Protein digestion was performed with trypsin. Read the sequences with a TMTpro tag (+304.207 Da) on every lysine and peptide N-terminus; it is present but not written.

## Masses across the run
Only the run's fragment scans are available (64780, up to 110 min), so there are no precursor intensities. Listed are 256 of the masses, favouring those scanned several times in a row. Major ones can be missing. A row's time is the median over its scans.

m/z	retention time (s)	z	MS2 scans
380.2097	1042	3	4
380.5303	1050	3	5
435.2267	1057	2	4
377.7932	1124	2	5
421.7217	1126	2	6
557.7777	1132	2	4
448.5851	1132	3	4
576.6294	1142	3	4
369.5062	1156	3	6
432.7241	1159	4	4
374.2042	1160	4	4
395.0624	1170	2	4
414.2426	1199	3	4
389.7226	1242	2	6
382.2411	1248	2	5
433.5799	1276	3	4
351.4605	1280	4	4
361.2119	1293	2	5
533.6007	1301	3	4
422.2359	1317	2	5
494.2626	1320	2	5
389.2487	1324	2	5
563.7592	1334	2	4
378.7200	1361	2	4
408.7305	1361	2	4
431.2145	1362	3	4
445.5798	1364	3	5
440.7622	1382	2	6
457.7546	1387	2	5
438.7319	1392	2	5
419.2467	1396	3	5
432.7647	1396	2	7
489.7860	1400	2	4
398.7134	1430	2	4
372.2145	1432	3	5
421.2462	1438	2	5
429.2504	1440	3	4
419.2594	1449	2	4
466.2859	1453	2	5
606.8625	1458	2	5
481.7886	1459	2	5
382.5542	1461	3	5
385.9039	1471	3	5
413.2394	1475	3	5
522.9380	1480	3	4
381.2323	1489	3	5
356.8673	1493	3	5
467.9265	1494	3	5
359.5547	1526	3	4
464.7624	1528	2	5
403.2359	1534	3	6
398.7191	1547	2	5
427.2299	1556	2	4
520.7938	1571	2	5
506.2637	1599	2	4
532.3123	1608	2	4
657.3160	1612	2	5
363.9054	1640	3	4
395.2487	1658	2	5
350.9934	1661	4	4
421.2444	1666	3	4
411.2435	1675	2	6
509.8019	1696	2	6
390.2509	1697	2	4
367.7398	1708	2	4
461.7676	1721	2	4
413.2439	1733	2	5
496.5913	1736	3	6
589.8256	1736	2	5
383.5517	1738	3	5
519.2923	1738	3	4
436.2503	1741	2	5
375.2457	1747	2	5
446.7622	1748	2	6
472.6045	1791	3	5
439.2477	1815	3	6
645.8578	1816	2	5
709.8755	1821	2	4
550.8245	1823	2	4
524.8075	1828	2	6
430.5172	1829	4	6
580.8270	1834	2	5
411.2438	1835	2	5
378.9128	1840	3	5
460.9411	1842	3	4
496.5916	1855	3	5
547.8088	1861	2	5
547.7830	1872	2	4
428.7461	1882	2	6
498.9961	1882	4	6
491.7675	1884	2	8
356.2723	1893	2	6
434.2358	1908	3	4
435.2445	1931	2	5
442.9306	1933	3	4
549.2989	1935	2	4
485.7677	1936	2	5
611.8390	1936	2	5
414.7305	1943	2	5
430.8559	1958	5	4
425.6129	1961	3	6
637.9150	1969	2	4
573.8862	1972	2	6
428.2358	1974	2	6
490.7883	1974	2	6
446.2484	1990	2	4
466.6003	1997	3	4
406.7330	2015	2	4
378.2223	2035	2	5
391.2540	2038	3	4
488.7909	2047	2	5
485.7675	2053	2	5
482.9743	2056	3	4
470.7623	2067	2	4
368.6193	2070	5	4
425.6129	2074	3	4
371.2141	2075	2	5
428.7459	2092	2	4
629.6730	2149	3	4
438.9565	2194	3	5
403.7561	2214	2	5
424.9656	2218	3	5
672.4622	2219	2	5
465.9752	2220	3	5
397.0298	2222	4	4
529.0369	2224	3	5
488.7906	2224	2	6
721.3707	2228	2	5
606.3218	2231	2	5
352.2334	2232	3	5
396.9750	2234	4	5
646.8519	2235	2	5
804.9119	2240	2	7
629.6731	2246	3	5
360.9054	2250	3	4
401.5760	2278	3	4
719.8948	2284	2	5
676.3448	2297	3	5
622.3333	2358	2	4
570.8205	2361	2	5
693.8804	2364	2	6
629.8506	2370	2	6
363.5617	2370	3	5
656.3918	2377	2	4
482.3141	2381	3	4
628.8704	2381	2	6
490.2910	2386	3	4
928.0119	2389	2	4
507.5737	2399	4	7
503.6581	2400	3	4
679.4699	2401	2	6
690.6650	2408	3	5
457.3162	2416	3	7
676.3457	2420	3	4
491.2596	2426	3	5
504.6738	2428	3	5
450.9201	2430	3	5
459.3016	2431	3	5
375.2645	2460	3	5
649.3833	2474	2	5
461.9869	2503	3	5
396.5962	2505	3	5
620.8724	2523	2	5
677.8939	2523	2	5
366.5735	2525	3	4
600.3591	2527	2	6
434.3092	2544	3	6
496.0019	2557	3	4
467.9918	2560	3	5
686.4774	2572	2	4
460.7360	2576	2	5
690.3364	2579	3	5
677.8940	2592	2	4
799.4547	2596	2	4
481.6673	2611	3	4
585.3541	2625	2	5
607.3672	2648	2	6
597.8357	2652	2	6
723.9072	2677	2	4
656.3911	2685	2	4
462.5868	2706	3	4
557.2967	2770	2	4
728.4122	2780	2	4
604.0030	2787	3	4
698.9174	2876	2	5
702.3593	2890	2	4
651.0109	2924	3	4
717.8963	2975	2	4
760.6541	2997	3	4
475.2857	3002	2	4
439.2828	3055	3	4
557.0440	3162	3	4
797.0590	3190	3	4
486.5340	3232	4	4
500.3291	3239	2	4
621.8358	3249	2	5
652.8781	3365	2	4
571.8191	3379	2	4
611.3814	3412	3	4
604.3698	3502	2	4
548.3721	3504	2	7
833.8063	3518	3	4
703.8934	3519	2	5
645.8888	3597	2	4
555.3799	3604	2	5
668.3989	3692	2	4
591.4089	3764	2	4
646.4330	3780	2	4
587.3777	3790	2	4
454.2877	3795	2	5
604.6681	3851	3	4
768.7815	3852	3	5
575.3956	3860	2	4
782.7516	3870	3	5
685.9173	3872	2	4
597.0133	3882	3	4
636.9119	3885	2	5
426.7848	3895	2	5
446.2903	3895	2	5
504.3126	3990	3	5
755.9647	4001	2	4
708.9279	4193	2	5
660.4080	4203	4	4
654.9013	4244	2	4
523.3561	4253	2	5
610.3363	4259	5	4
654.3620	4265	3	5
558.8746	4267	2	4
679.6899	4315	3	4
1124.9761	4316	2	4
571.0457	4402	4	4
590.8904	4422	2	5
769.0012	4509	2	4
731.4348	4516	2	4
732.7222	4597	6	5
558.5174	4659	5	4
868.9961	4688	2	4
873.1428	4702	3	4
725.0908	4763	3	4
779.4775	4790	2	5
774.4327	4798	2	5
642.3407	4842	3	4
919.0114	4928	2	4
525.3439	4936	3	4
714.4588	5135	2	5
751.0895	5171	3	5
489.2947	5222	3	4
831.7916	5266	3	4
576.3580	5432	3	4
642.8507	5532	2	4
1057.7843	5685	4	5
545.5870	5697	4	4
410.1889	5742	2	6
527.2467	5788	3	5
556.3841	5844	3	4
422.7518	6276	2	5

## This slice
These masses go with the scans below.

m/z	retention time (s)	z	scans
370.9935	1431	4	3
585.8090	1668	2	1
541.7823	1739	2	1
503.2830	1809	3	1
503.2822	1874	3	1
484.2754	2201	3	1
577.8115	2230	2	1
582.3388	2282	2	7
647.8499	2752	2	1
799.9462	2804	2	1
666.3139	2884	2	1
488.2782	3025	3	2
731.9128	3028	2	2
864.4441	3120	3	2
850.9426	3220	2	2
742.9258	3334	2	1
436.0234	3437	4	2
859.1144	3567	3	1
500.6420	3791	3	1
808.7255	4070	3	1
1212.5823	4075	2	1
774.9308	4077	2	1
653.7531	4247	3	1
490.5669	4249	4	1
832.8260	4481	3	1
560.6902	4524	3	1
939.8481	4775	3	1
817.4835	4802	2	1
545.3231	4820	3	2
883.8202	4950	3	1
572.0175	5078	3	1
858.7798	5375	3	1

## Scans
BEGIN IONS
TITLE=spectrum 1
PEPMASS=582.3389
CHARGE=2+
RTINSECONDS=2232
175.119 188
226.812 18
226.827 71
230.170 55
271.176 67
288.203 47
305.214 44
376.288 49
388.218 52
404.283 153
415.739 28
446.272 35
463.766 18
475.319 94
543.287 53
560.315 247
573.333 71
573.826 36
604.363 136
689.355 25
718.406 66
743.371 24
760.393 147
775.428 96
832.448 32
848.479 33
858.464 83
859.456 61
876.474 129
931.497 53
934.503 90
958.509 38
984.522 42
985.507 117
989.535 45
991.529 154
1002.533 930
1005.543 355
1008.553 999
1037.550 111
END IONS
Hits: {"VAENGTIR": "firm"}
Peak identities: y1 (175.119), y2-NH3 (271.176), y2 (288.203), whole tag (305.214), a1 (376.288), b1 (404.283), y4 (446.272), b2 (475.319), y5-NH3 (543.287), y5 (560.315), precursor-H2O++ (573.333), precursor-NH3++ (573.826), b3 (604.363), y6 (689.355), b4 (718.406), y7-NH3 (743.371), y7 (760.393), b5 (775.428), a6 (848.479), b6-H2O (858.464), b6-NH3 (859.456), b6 (876.474)

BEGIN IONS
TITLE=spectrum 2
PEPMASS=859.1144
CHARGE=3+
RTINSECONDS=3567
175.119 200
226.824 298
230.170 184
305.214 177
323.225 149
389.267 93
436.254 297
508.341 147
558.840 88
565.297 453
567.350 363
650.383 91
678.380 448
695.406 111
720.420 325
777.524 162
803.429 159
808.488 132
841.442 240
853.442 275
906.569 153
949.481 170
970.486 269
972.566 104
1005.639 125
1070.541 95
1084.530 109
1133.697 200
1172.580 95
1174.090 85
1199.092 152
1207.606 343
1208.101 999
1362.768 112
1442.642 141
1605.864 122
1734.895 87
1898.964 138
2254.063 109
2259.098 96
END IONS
Hits: {"MEIYENENDQVEAVKR": "firm"}
Peak identities: y1 (175.119), whole tag (305.214), y4++ (389.267), b1 (436.254), y7-NH3++ (558.840), b2 (565.297), y7++ (567.350), a3 (650.383), b3 (678.380), y4 (777.524), y11++ (803.429), b4 (841.442), precursor-NH3+++ (853.442), y5 (906.569), y13++ (949.481), b5 (970.486), y6 (1005.639), y15++ (1070.541), b6 (1084.530), y7 (1133.697), y9 (1362.768), b9 (1442.642), y11 (1605.864), y12 (1734.895)

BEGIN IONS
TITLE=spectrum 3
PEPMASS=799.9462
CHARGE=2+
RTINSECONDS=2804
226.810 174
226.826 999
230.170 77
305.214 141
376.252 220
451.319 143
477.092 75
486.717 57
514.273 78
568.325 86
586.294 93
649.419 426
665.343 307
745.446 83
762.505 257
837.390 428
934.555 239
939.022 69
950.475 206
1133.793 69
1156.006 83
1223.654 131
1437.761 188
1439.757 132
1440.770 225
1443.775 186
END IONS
Hits: {"ASSN[Deamidated]GDLPTK": "firm"}
Peak identities: whole tag (305.214), b1 (376.252), y1 (451.319), y3 (649.419), b4 (665.343), y4 (762.505), b6 (837.390), y6 (934.555), b7 (950.475), y9 (1223.654)

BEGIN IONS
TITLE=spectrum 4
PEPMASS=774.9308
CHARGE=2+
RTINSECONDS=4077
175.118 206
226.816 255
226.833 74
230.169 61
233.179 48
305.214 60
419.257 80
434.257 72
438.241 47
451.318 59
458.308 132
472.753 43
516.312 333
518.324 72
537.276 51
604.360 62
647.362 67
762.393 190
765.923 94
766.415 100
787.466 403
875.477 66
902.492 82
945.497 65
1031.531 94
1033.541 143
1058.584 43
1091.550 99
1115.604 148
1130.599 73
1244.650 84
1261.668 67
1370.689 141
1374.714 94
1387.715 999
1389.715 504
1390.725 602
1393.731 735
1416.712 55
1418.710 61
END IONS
Hits: {"NVEDLSEVALR": "firm"}
Peak identities: y1 (175.118), whole tag (305.214), b1 (419.257), y4 (458.308), b2 (518.324), b3 (647.362), b4 (762.393), precursor-H2O++ (765.923), precursor-NH3++ (766.415), y7 (787.466), b5 (875.477), y8 (902.492), y9 (1031.531), b7 (1091.550), y10 (1130.599)

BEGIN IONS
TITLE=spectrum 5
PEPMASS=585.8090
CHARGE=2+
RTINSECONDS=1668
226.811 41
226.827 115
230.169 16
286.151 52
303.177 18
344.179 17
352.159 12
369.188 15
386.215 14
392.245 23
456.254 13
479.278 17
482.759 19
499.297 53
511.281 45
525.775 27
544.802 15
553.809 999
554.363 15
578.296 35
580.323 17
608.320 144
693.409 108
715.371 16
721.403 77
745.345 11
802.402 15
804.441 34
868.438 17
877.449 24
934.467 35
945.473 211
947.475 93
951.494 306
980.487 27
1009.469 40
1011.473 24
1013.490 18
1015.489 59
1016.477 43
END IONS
Hits: {"SSEIM[Oxidation]QR": "good"}
Peak identities: y2-NH3 (286.151), y2 (303.177), y3-CH4SO (386.215), b1 (392.245), b2 (479.278), y4-CH4SO (499.297), precursor-CH4SO++ (553.809), a3 (580.323), b3 (608.320), a4 (693.409), y6-CH4SO (715.371), b4 (721.403), b5-CH4SO (804.441), b5 (868.438)

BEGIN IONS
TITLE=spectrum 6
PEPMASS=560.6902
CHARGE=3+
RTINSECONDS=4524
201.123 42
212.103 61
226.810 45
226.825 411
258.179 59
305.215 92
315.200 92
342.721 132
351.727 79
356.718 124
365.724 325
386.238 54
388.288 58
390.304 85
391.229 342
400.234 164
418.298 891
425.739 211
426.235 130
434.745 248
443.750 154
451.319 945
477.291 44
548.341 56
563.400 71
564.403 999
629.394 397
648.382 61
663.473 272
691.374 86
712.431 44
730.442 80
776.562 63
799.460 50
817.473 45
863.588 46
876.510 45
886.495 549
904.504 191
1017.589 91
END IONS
Hits: {"LPNTSSLVLK": "firm"}
Peak identities: int SL (201.123), int PN (212.103), whole tag (305.215), a1 (390.304), b1 (418.298), y1 (451.319), y2 (564.403), b3 (629.394), y3 (663.473), b4-H2O (712.431), b4 (730.442), y4 (776.562), b5-H2O (799.460), b5 (817.473), y5 (863.588), a6 (876.510), b6-H2O (886.495), b6 (904.504), b7 (1017.589)

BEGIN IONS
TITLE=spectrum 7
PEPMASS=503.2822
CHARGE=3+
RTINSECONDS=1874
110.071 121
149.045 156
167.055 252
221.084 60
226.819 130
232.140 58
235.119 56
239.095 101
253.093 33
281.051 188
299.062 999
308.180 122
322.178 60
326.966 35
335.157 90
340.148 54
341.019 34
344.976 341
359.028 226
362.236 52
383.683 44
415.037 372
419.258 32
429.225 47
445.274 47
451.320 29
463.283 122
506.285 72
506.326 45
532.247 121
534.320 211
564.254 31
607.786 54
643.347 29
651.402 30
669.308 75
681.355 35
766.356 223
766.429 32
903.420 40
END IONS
Hits: {"NSHVN[Deamidated]AEK": "fair"}
Peak identities: H immonium (110.071), b3++ (322.178), b1 (419.258), b5++ (429.225), y1 (451.320), b2 (506.285), b3 (643.347), y3 (651.402), y4 (766.429)

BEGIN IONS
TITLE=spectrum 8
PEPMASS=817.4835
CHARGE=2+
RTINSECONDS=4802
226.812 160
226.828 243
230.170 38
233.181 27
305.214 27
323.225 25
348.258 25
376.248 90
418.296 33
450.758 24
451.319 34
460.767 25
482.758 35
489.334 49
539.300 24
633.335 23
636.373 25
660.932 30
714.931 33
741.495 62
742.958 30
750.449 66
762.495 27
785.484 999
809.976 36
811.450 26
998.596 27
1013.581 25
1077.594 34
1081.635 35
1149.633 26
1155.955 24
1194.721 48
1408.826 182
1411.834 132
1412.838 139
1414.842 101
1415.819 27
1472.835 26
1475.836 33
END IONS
Hits: {"ALM[Oxidation]QEALLAVVR": "good"}
Peak identities: whole tag (305.214), a1 (348.258), b1 (376.248), b2 (489.334), b3 (636.373), y7 (741.495), precursor-CH4SO++ (785.484), y9 (998.596), b7 (1077.594), y10-CH4SO (1081.635), y11-CH4SO (1194.721)

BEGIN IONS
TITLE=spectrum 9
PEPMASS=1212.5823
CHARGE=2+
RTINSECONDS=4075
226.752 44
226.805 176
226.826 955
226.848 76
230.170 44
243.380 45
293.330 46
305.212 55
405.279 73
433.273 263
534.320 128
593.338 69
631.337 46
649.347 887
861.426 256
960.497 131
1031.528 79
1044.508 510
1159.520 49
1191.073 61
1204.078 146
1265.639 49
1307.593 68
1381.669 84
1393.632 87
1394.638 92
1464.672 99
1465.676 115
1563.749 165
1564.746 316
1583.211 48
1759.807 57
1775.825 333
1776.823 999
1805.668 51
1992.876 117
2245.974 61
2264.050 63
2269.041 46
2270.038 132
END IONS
Hits: {"QTDPDVASFDSGYGSAYLAR": "good"}
Peak identities: whole tag (305.212), a1 (405.279), b1 (433.273), b2 (534.320), y5 (593.338), b3-H2O (631.337), b3 (649.347), b5 (861.426), b6 (960.497), b7 (1031.528), y10 (1044.508), y11 (1159.520), precursor-NH3++ (1204.078), b9 (1265.639), y13 (1393.632), y13 iso1 (1394.638), y14 (1464.672), y14 iso1 (1465.676), y15 (1563.749), y17 (1775.825)

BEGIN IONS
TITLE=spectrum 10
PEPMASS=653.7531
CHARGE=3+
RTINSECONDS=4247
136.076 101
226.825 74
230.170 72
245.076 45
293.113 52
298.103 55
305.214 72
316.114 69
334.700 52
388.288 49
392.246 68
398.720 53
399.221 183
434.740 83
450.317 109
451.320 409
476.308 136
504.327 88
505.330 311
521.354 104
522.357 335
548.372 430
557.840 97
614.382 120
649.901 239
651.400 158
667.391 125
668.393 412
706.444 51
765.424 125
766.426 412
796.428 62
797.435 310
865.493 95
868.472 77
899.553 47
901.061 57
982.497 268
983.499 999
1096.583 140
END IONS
Hits: {"VKDYIAIPK": "firm"}
Peak identities: Y immonium (136.076), whole tag (305.214), y1 (451.320), b3++ (476.308), y2 (548.372), b4++ (557.840), b5++ (614.382), b6++ (649.901), b7++ (706.444)
Another precursor seems to contribute: SLYEADLVDEAK, charge 3, m/z 654.36; its peaks: b2 (505.330), y2 (522.357), y3 (651.400), b3 (668.393), y4 (766.426), b4 (797.435), y5 (865.493), b5 (868.472), b6 (983.499), b7 (1096.583)

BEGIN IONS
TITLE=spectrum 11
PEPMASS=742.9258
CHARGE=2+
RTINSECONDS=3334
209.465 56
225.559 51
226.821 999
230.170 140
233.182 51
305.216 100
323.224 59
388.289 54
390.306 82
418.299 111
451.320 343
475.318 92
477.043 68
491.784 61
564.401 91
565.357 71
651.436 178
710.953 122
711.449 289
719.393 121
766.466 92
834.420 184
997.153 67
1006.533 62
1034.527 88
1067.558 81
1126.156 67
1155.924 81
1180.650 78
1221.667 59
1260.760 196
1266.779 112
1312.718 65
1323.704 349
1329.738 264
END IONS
Hits: {"LGEDDSIK": "firm"}
Peak identities: whole tag (305.216), a1 (390.306), b1 (418.299), y1 (451.320), b2 (475.318), y2 (564.401), y3 (651.436), b4 (719.393), y4 (766.466), b5 (834.420), a7 (1006.533), b7 (1034.527), y7 (1067.558)

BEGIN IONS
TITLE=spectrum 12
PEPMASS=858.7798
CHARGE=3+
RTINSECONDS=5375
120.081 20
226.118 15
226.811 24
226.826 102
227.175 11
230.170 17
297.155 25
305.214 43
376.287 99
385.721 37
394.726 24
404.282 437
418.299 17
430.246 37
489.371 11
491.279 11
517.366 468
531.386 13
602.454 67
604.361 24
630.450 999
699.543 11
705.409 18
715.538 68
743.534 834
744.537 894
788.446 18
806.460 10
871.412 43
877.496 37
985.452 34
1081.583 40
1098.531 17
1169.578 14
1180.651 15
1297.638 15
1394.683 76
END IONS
Hits: {"EGITTAFGVPGAAINPFYSAMR": "good"}
Peak identities: F immonium (120.081), whole tag (305.214), b2 (491.279), b3 (604.361), b4 (705.409), b5-H2O (788.446), b5 (806.460), y7 (871.412), b6 (877.496), y8 (985.452), b8 (1081.583), y9 (1098.531), y10 (1169.578), b9 (1180.651), y12 (1297.638), y13 (1394.683)

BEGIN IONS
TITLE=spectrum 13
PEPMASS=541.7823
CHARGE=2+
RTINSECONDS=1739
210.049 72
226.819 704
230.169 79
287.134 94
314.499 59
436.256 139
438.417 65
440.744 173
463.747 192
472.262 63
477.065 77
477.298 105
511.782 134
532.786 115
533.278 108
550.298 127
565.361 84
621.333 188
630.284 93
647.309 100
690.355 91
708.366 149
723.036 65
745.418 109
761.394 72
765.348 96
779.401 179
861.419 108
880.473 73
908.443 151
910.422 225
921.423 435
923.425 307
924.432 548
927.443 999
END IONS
Hits: {"MNASAER": "firm"}
Peak identities: y2-NH3 (287.134), b1 (436.256), b2 (550.298), b3 (621.333), y6-NH3 (630.284), y6 (647.309), b4-H2O (690.355), b4 (708.366), b5-H2O (761.394), b5 (779.401), b6 (908.443)

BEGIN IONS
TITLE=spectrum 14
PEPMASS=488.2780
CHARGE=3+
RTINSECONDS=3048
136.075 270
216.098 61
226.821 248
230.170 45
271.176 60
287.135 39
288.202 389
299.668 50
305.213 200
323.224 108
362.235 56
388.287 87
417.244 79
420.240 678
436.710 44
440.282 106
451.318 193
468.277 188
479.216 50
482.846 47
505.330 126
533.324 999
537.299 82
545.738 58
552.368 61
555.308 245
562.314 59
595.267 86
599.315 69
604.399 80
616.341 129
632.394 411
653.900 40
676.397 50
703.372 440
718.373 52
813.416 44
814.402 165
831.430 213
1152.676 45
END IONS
Hits: {"DLVQSQAEIR": "firm"}
Peak identities: int QS (216.098), y2-NH3 (271.176), int SQA (287.135), y2 (288.202), y5-H2O++ (299.668), whole tag (305.213), y3 (417.244), b1 (420.240), a2 (505.330), b2 (533.324), y5-NH3 (599.315), a3 (604.399), y5 (616.341), b3 (632.394), y6 (703.372), y7-H2O (813.416), y7-NH3 (814.402), y7 (831.430)

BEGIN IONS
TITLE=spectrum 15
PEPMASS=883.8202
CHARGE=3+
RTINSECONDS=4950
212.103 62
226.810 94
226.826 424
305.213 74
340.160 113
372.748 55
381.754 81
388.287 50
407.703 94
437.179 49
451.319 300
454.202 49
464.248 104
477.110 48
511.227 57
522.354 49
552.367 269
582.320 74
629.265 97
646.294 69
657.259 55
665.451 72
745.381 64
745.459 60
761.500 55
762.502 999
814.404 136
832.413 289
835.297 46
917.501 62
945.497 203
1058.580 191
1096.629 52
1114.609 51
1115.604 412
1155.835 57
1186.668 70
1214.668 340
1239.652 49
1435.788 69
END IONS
Hits: {"GYGYSLLGVPNQNGYPLTK": "firm"}
Peak identities: int PN (212.103), whole tag (305.213), int PNQ (340.160), y4-H2O++ (372.748), y4++ (381.754), y1 (451.319), int PNQN (454.202), int PNQNG (511.227), y2 (552.367), b3 (582.320), y3 (665.451), b4 (745.381), y4 (762.502), b5-H2O (814.404), b5 (832.413), a6 (917.501), b6 (945.497), b7 (1058.580), y7 (1096.629), b8 (1115.604), a9 (1186.668), b9 (1214.668), y10 (1435.788)

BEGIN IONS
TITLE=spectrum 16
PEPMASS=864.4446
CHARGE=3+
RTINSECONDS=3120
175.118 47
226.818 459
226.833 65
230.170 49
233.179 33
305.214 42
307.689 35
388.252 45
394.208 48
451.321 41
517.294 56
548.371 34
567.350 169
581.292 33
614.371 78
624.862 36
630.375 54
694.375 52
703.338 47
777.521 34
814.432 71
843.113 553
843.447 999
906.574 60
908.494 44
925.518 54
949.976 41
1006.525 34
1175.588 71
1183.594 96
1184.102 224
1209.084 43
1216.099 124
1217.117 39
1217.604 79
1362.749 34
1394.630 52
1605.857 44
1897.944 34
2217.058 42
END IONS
Against scan 2, this peptide measures about 15.99 Da heavier. The peaks in common include scan 2's y1, y4, y5, y7++, y9 and y11. Moved by the same mass: scan 2's b2 to 581.292, b3 to 694.375.
Hits: {"M[Oxidation]EIYENENDQVEAVKR": "good"}
Peak identities: y1 (175.118), whole tag (305.214), b2-CH4SO (517.294), y7++ (567.350), b2 (581.292), y8++ (624.862), b3-CH4SO (630.375), b3 (694.375), y4 (777.521), precursor-CH4SO+++ (843.113), precursor-CH4SO+++ iso1 (843.447), y5 (906.574), y9 (1362.749), b9-CH4SO (1394.630), y11 (1605.857), y13 (1897.944)

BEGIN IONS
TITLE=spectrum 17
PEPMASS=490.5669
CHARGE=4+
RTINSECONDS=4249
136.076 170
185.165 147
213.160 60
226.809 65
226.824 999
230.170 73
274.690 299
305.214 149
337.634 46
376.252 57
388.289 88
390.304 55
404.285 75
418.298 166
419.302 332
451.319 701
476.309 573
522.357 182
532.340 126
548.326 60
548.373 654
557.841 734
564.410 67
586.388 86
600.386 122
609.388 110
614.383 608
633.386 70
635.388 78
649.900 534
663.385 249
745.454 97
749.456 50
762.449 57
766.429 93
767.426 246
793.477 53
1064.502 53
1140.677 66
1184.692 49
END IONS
Same neutral mass as scan 10, at another charge and at about the same time. The peaks in common include scan 10's b3++, b4++, b5++, b6++, y1 and y2.
Hits: {"VKDYIAIPK": "firm"}
Peak identities: Y immonium (136.076), y2++ (274.690), whole tag (305.214), b1 (404.285), y1 (451.319), b3++ (476.309), y2 (548.373), b4++ (557.841), b5++ (614.383), b6++ (649.900)

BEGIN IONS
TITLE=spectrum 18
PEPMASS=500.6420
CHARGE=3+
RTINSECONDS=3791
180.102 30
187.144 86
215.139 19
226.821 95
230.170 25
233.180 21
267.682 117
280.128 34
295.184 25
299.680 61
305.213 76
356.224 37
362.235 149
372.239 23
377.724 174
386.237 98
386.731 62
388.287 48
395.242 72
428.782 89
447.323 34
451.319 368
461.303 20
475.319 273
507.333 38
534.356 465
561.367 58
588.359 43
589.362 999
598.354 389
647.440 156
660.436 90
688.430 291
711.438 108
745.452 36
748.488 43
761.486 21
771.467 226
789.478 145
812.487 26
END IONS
Hits: {"GLNVTIM[Oxidation]K": "firm"}
Peak identities: int TI-CO (187.144), int TI (215.139), y2-CH4SO++ (267.682), y2++ (299.680), whole tag (305.213), y3++ (356.224), b1 (362.235), a2 (447.323), y1 (451.319), b2 (475.319), y2-CH4SO (534.356), a3 (561.367), b3 (589.362), y2 (598.354), y3-CH4SO (647.440), a4 (660.436), b4 (688.430), y3 (711.438), y4-CH4SO (748.488), a5 (761.486), b5-H2O (771.467), b5 (789.478), y4 (812.487)

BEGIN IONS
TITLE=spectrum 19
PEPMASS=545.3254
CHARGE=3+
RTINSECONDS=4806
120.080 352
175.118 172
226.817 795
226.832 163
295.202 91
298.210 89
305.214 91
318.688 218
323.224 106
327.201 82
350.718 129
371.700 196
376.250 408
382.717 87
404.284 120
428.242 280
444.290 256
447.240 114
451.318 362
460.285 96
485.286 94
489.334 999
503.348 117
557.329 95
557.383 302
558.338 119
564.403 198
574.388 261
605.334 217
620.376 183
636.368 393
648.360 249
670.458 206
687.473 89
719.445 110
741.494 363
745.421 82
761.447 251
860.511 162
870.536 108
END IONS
The same neutral mass as scan 8, at another charge and at about the same time. Recurring here: that scan's b1, b2, b3 and y7.
Hits: {"ALM[Oxidation]QEALLAVVR": "firm"}
Peak identities: y1 (175.118), int ALL (298.210), whole tag (305.214), b1 (376.250), y4 (444.290), b2 (489.334), b3 (636.368), y6 (670.458), y7 (741.494), y8 (870.536)

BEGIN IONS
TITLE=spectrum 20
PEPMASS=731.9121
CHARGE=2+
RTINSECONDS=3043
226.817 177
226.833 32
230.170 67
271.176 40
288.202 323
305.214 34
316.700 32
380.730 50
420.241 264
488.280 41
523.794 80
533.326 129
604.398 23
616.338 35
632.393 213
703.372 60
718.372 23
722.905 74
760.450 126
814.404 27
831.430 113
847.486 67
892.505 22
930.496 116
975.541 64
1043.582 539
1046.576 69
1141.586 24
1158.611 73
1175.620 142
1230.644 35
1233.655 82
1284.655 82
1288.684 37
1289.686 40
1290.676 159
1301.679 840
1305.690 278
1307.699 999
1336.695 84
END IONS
The same neutral mass as scan 14, in a different charge state and at about the same time. Recurring here: that scan's b1, b2, b3, y2, y5, y6 and y7.
Hits: {"DLVQSQAEIR": "firm"}
Peak identities: y2-NH3 (271.176), y2 (288.202), whole tag (305.214), b1 (420.241), y4 (488.280), b2 (533.326), a3 (604.398), y5 (616.338), b3 (632.393), y6 (703.372), precursor-H2O++ (722.905), b4 (760.450), y7-NH3 (814.404), y7 (831.430), b5 (847.486), y8 (930.496), b6 (975.541), y9 (1043.582), b7 (1046.576), b8 (1175.620)

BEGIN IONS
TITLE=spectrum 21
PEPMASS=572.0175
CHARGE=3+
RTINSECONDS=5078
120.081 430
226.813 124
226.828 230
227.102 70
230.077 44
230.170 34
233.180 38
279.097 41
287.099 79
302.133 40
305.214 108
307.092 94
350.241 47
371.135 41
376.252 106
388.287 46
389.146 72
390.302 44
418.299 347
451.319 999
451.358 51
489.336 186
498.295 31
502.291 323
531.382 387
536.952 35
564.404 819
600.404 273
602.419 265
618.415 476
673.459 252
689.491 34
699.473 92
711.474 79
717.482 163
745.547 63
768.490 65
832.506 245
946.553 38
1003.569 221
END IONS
Hits: {"LLSVDNGFLK": "firm"}
Peak identities: F immonium (120.081), int DN (230.077), int DNG (287.099), int SVD (302.133), whole tag (305.214), a1 (390.302), b1 (418.299), y1 (451.319), b2 (531.382), y2 (564.404), b3-H2O (600.404), b3 (618.415), a4 (689.491), b4-H2O (699.473), y3 (711.474), b4 (717.482), y4 (768.490), b5 (832.506), b6 (946.553), b7 (1003.569)

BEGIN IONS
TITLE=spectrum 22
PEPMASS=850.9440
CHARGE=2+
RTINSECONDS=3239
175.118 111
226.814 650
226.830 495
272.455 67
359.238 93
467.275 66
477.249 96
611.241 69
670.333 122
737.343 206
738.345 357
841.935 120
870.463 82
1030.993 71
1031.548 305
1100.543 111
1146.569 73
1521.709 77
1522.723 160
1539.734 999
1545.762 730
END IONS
Hits: {"SYDSLTENQALR": "firm"}
Peak identities: y1 (175.118), y3 (359.238), b3 (670.333), precursor-H2O++ (841.935), b5 (870.463), y9 (1031.548), b7 (1100.543), y10 (1146.569)

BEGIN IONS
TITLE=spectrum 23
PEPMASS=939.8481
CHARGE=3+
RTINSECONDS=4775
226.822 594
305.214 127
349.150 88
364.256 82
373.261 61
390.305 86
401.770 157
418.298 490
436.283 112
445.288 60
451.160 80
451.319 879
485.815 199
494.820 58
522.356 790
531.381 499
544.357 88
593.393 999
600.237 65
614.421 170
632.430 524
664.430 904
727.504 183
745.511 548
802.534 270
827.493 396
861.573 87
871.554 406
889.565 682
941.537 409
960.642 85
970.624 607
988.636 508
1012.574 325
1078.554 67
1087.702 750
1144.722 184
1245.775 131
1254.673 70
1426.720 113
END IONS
Hits: {"IITIGSVVGTM[Oxidation]GNGGQANYAAAK": "firm"}
Peak identities: whole tag (305.214), int ANY (349.150), a1 (390.305), b1 (418.298), y1 (451.319), y2 (522.356), b2 (531.381), y3 (593.393), b3-H2O (614.421), b3 (632.430), y4 (664.430), b4-H2O (727.504), b4 (745.511), b5 (802.534), y5 (827.493), a6 (861.573), b6-H2O (871.554), b6 (889.565), y6 (941.537), a7 (960.642), b7-H2O (970.624), b7 (988.636), y7 (1012.574), b8 (1087.702), b9 (1144.722), b10 (1245.775), y10 (1254.673)

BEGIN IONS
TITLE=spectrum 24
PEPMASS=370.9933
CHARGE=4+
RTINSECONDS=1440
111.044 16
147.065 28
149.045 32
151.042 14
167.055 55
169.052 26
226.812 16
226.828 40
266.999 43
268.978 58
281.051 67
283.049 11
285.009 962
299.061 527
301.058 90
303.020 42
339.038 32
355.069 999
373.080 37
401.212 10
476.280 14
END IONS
Hits: unassigned

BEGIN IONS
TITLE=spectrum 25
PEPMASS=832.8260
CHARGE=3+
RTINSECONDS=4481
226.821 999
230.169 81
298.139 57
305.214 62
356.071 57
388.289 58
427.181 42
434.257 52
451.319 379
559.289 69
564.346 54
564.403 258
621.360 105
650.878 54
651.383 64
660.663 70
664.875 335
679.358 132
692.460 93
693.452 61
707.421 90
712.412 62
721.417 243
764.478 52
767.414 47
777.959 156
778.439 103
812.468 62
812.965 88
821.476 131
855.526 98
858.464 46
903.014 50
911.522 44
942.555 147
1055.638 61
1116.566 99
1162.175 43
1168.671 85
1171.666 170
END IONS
Hits: {"EKFNNSLLSYQLK": "firm"}
Peak identities: whole tag (305.214), b1 (434.257), y1 (451.319), y2 (564.403), b5++ (621.360), b6++ (664.875), y3 (692.460), b7-H2O++ (712.412), b7++ (721.417), b8++ (777.959), b9-H2O++ (812.468), b9-NH3++ (812.965), b9++ (821.476), y4 (855.526), b10++ (903.014), y5 (942.555), y6 (1055.638)

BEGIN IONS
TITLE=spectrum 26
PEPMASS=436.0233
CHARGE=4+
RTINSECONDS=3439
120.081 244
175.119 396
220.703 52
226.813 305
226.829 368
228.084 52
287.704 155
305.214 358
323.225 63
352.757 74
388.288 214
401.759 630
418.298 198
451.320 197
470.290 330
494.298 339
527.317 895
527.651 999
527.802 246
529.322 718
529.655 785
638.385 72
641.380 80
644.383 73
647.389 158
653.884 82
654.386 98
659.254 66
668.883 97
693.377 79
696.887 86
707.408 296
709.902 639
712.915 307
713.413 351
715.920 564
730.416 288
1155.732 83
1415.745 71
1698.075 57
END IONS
Hits: {"LRIDANFKR": "firm"}
Peak identities: F immonium (120.081), y1 (175.119), b2++ (287.704), whole tag (305.214), b4++ (401.759), b1 (418.298), y5++ (470.290), b6++ (494.298), y6++ (527.802), y8-NH3++ (653.884), y8-NH3++ iso1 (654.386)

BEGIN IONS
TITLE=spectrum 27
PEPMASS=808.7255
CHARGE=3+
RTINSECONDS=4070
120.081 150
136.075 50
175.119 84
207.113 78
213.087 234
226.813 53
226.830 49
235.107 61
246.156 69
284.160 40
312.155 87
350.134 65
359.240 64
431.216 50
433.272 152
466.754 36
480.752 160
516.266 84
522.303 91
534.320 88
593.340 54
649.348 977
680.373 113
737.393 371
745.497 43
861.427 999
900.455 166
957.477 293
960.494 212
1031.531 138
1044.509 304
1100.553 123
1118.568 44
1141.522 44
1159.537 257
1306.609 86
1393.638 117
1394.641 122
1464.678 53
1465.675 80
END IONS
Same neutral mass as scan 9, in a different charge state and at about the same time. Recurring here: scan 9's b5, b6, b7, y5, y10, y11, y13 and y14.
Hits: {"QTDPDVASFDSGYGSAYLAR": "firm"}
Peak identities: F immonium (120.081), Y immonium (136.075), y1 (175.119), int SF-CO (207.113), int DP (213.087), int SF (235.107), y2 (246.156), int PDV (312.155), int SFD (350.134), y3 (359.240), b1 (433.272), y4 (522.303), b2 (534.320), y5 (593.340), b3 (649.348), y6 (680.373), y7 (737.393), b5 (861.427), y8 (900.455), y9 (957.477), b6 (960.494), b7 (1031.531), y10 (1044.509), b8-H2O (1100.553), b8 (1118.568), y11-H2O (1141.522), y11 (1159.537), y12 (1306.609), y13 (1393.638), y13 iso1 (1394.641), y14 (1464.678), y14 iso1 (1465.675)

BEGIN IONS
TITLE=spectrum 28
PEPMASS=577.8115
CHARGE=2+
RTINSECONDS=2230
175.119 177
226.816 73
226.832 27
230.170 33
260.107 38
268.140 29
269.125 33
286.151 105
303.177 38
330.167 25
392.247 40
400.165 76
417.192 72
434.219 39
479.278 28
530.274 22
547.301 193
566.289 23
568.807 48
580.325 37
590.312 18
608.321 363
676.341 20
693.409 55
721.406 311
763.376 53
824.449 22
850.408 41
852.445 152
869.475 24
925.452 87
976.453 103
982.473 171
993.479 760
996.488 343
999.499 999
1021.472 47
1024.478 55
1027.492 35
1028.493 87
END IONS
Against scan 5, the neutral mass is about 15.99 Da lighter. The peaks in common include that scan's b1, b2, b3, b4 and y2. Moved by the same mass: that scan's b5 to 852.445.
Hits: {"SSEIMQR": "firm"}
Peak identities: y1 (175.119), y2-NH3 (286.151), y2 (303.177), int SEI (330.167), b1 (392.247), y3-NH3 (417.192), y3 (434.219), b2 (479.278), y4-NH3 (530.274), y4 (547.301), precursor-H2O++ (568.807), a3 (580.325), b3-H2O (590.312), b3 (608.321), y5 (676.341), a4 (693.409), b4 (721.406), y6 (763.376), a5 (824.449), b5 (852.445)

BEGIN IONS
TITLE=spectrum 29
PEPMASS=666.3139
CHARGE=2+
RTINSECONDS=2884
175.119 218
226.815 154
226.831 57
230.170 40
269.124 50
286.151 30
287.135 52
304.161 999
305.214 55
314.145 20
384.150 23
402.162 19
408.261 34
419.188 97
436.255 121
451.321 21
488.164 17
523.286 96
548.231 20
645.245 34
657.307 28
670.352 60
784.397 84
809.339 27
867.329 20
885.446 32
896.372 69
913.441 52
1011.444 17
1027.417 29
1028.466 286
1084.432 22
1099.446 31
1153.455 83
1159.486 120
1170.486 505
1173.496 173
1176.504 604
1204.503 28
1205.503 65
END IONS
Hits: {"MSFNEDER": "firm"}
Peak identities: y1 (175.119), y2-H2O (286.151), y2-NH3 (287.135), y2 (304.161), whole tag (305.214), y3-NH3 (402.162), a1 (408.261), y3 (419.188), b1 (436.255), int NEDE (488.164), b2 (523.286), y4 (548.231), y5-NH3 (645.245), precursor-H2O++ (657.307), b3 (670.352), b4 (784.397), y6 (809.339), a5 (885.446), y7 (896.372), b5 (913.441), b6-NH3 (1011.444), b6 (1028.466)

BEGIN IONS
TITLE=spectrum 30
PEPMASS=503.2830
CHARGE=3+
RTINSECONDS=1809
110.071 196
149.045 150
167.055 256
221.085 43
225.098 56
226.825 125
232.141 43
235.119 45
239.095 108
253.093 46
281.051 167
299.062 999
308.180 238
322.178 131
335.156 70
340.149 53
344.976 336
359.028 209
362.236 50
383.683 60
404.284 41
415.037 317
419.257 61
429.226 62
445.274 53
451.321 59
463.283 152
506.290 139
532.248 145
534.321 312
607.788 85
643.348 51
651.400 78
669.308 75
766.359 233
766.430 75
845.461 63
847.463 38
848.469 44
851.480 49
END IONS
Hits: {"NSHVN[Deamidated]AEK": "firm"}
Peak identities: H immonium (110.071), b3++ (322.178), b1 (419.257), b5++ (429.226), y1 (451.321), b2 (506.290), b3 (643.348), y3 (651.400), y4 (766.430), y5-NH3 (848.469)

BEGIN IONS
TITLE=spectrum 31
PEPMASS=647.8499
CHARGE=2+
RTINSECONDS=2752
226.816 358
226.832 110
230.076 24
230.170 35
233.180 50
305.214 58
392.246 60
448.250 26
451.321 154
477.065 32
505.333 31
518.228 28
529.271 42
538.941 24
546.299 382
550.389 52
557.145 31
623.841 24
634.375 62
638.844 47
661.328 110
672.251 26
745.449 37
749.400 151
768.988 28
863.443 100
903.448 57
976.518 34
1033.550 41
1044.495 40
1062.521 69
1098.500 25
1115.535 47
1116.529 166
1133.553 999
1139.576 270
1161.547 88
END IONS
Hits: {"SLQ[Deamidated]DNLGSR": "firm"}
Peak identities: whole tag (305.214), b1 (392.246), b2 (505.333), y5-NH3 (529.271), y5 (546.299), b3 (634.375), precursor-H2O++ (638.844), y6 (661.328), b4 (749.400), b5 (863.443), y8 (903.448), b6 (976.518), b7 (1033.550)

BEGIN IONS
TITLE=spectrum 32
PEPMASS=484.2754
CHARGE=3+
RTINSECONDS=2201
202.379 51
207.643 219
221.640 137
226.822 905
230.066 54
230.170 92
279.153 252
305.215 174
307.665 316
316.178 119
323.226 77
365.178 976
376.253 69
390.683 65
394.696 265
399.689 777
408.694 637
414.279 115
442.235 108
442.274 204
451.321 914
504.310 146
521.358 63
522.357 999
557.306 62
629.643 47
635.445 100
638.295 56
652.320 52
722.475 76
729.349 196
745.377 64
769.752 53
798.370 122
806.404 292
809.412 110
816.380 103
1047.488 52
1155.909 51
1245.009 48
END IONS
Hits: {"HDGDSLAK": "firm"}
Peak identities: b1++ (221.640), b2++ (279.153), whole tag (305.215), b3++ (307.665), b4++ (365.178), b5-H2O++ (399.689), b5++ (408.694), a1 (414.279), b1 (442.274), y1 (451.321), y2 (522.357), b2 (557.306), y3 (635.445), y4 (722.475), b4 (729.349), b5-H2O (798.370), b5 (816.380)

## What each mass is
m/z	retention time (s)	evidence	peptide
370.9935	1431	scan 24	no label
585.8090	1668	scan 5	SSEIM[Oxidation]QR
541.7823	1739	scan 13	MNASAER
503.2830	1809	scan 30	NSHVN[Deamidated]AEK
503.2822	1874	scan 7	NSHVN[Deamidated]AEK (uncertain)
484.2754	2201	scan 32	HDGDSLAK
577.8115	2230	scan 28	SSEIMQR
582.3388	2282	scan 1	VAENGTIR
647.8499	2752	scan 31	SLQ[Deamidated]DNLGSR
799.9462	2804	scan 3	ASSN[Deamidated]GDLPTK
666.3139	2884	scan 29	MSFNEDER
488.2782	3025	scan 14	DLVQSQAEIR
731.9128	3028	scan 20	DLVQSQAEIR
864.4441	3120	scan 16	M[Oxidation]EIYENENDQVEAVKR
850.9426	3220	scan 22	SYDSLTENQALR
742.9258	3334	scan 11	LGEDDSIK
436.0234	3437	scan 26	LRIDANFKR
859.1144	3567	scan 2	MEIYENENDQVEAVKR
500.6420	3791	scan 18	GLNVTIM[Oxidation]K
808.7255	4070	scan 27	QTDPDVASFDSGYGSAYLAR
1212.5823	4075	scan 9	QTDPDVASFDSGYGSAYLAR
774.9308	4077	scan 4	NVEDLSEVALR
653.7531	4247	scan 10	VKDYIAIPK
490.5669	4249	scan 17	VKDYIAIPK
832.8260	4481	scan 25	EKFNNSLLSYQLK
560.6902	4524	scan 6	LPNTSSLVLK
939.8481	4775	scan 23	IITIGSVVGTM[Oxidation]GNGGQANYAAAK
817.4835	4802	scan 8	ALM[Oxidation]QEALLAVVR
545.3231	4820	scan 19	ALM[Oxidation]QEALLAVVR
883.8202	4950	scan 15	GYGYSLLGVPNQNGYPLTK
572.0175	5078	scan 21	LLSVDNGFLK
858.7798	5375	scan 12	EGITTAFGVPGAAINPFYSAMR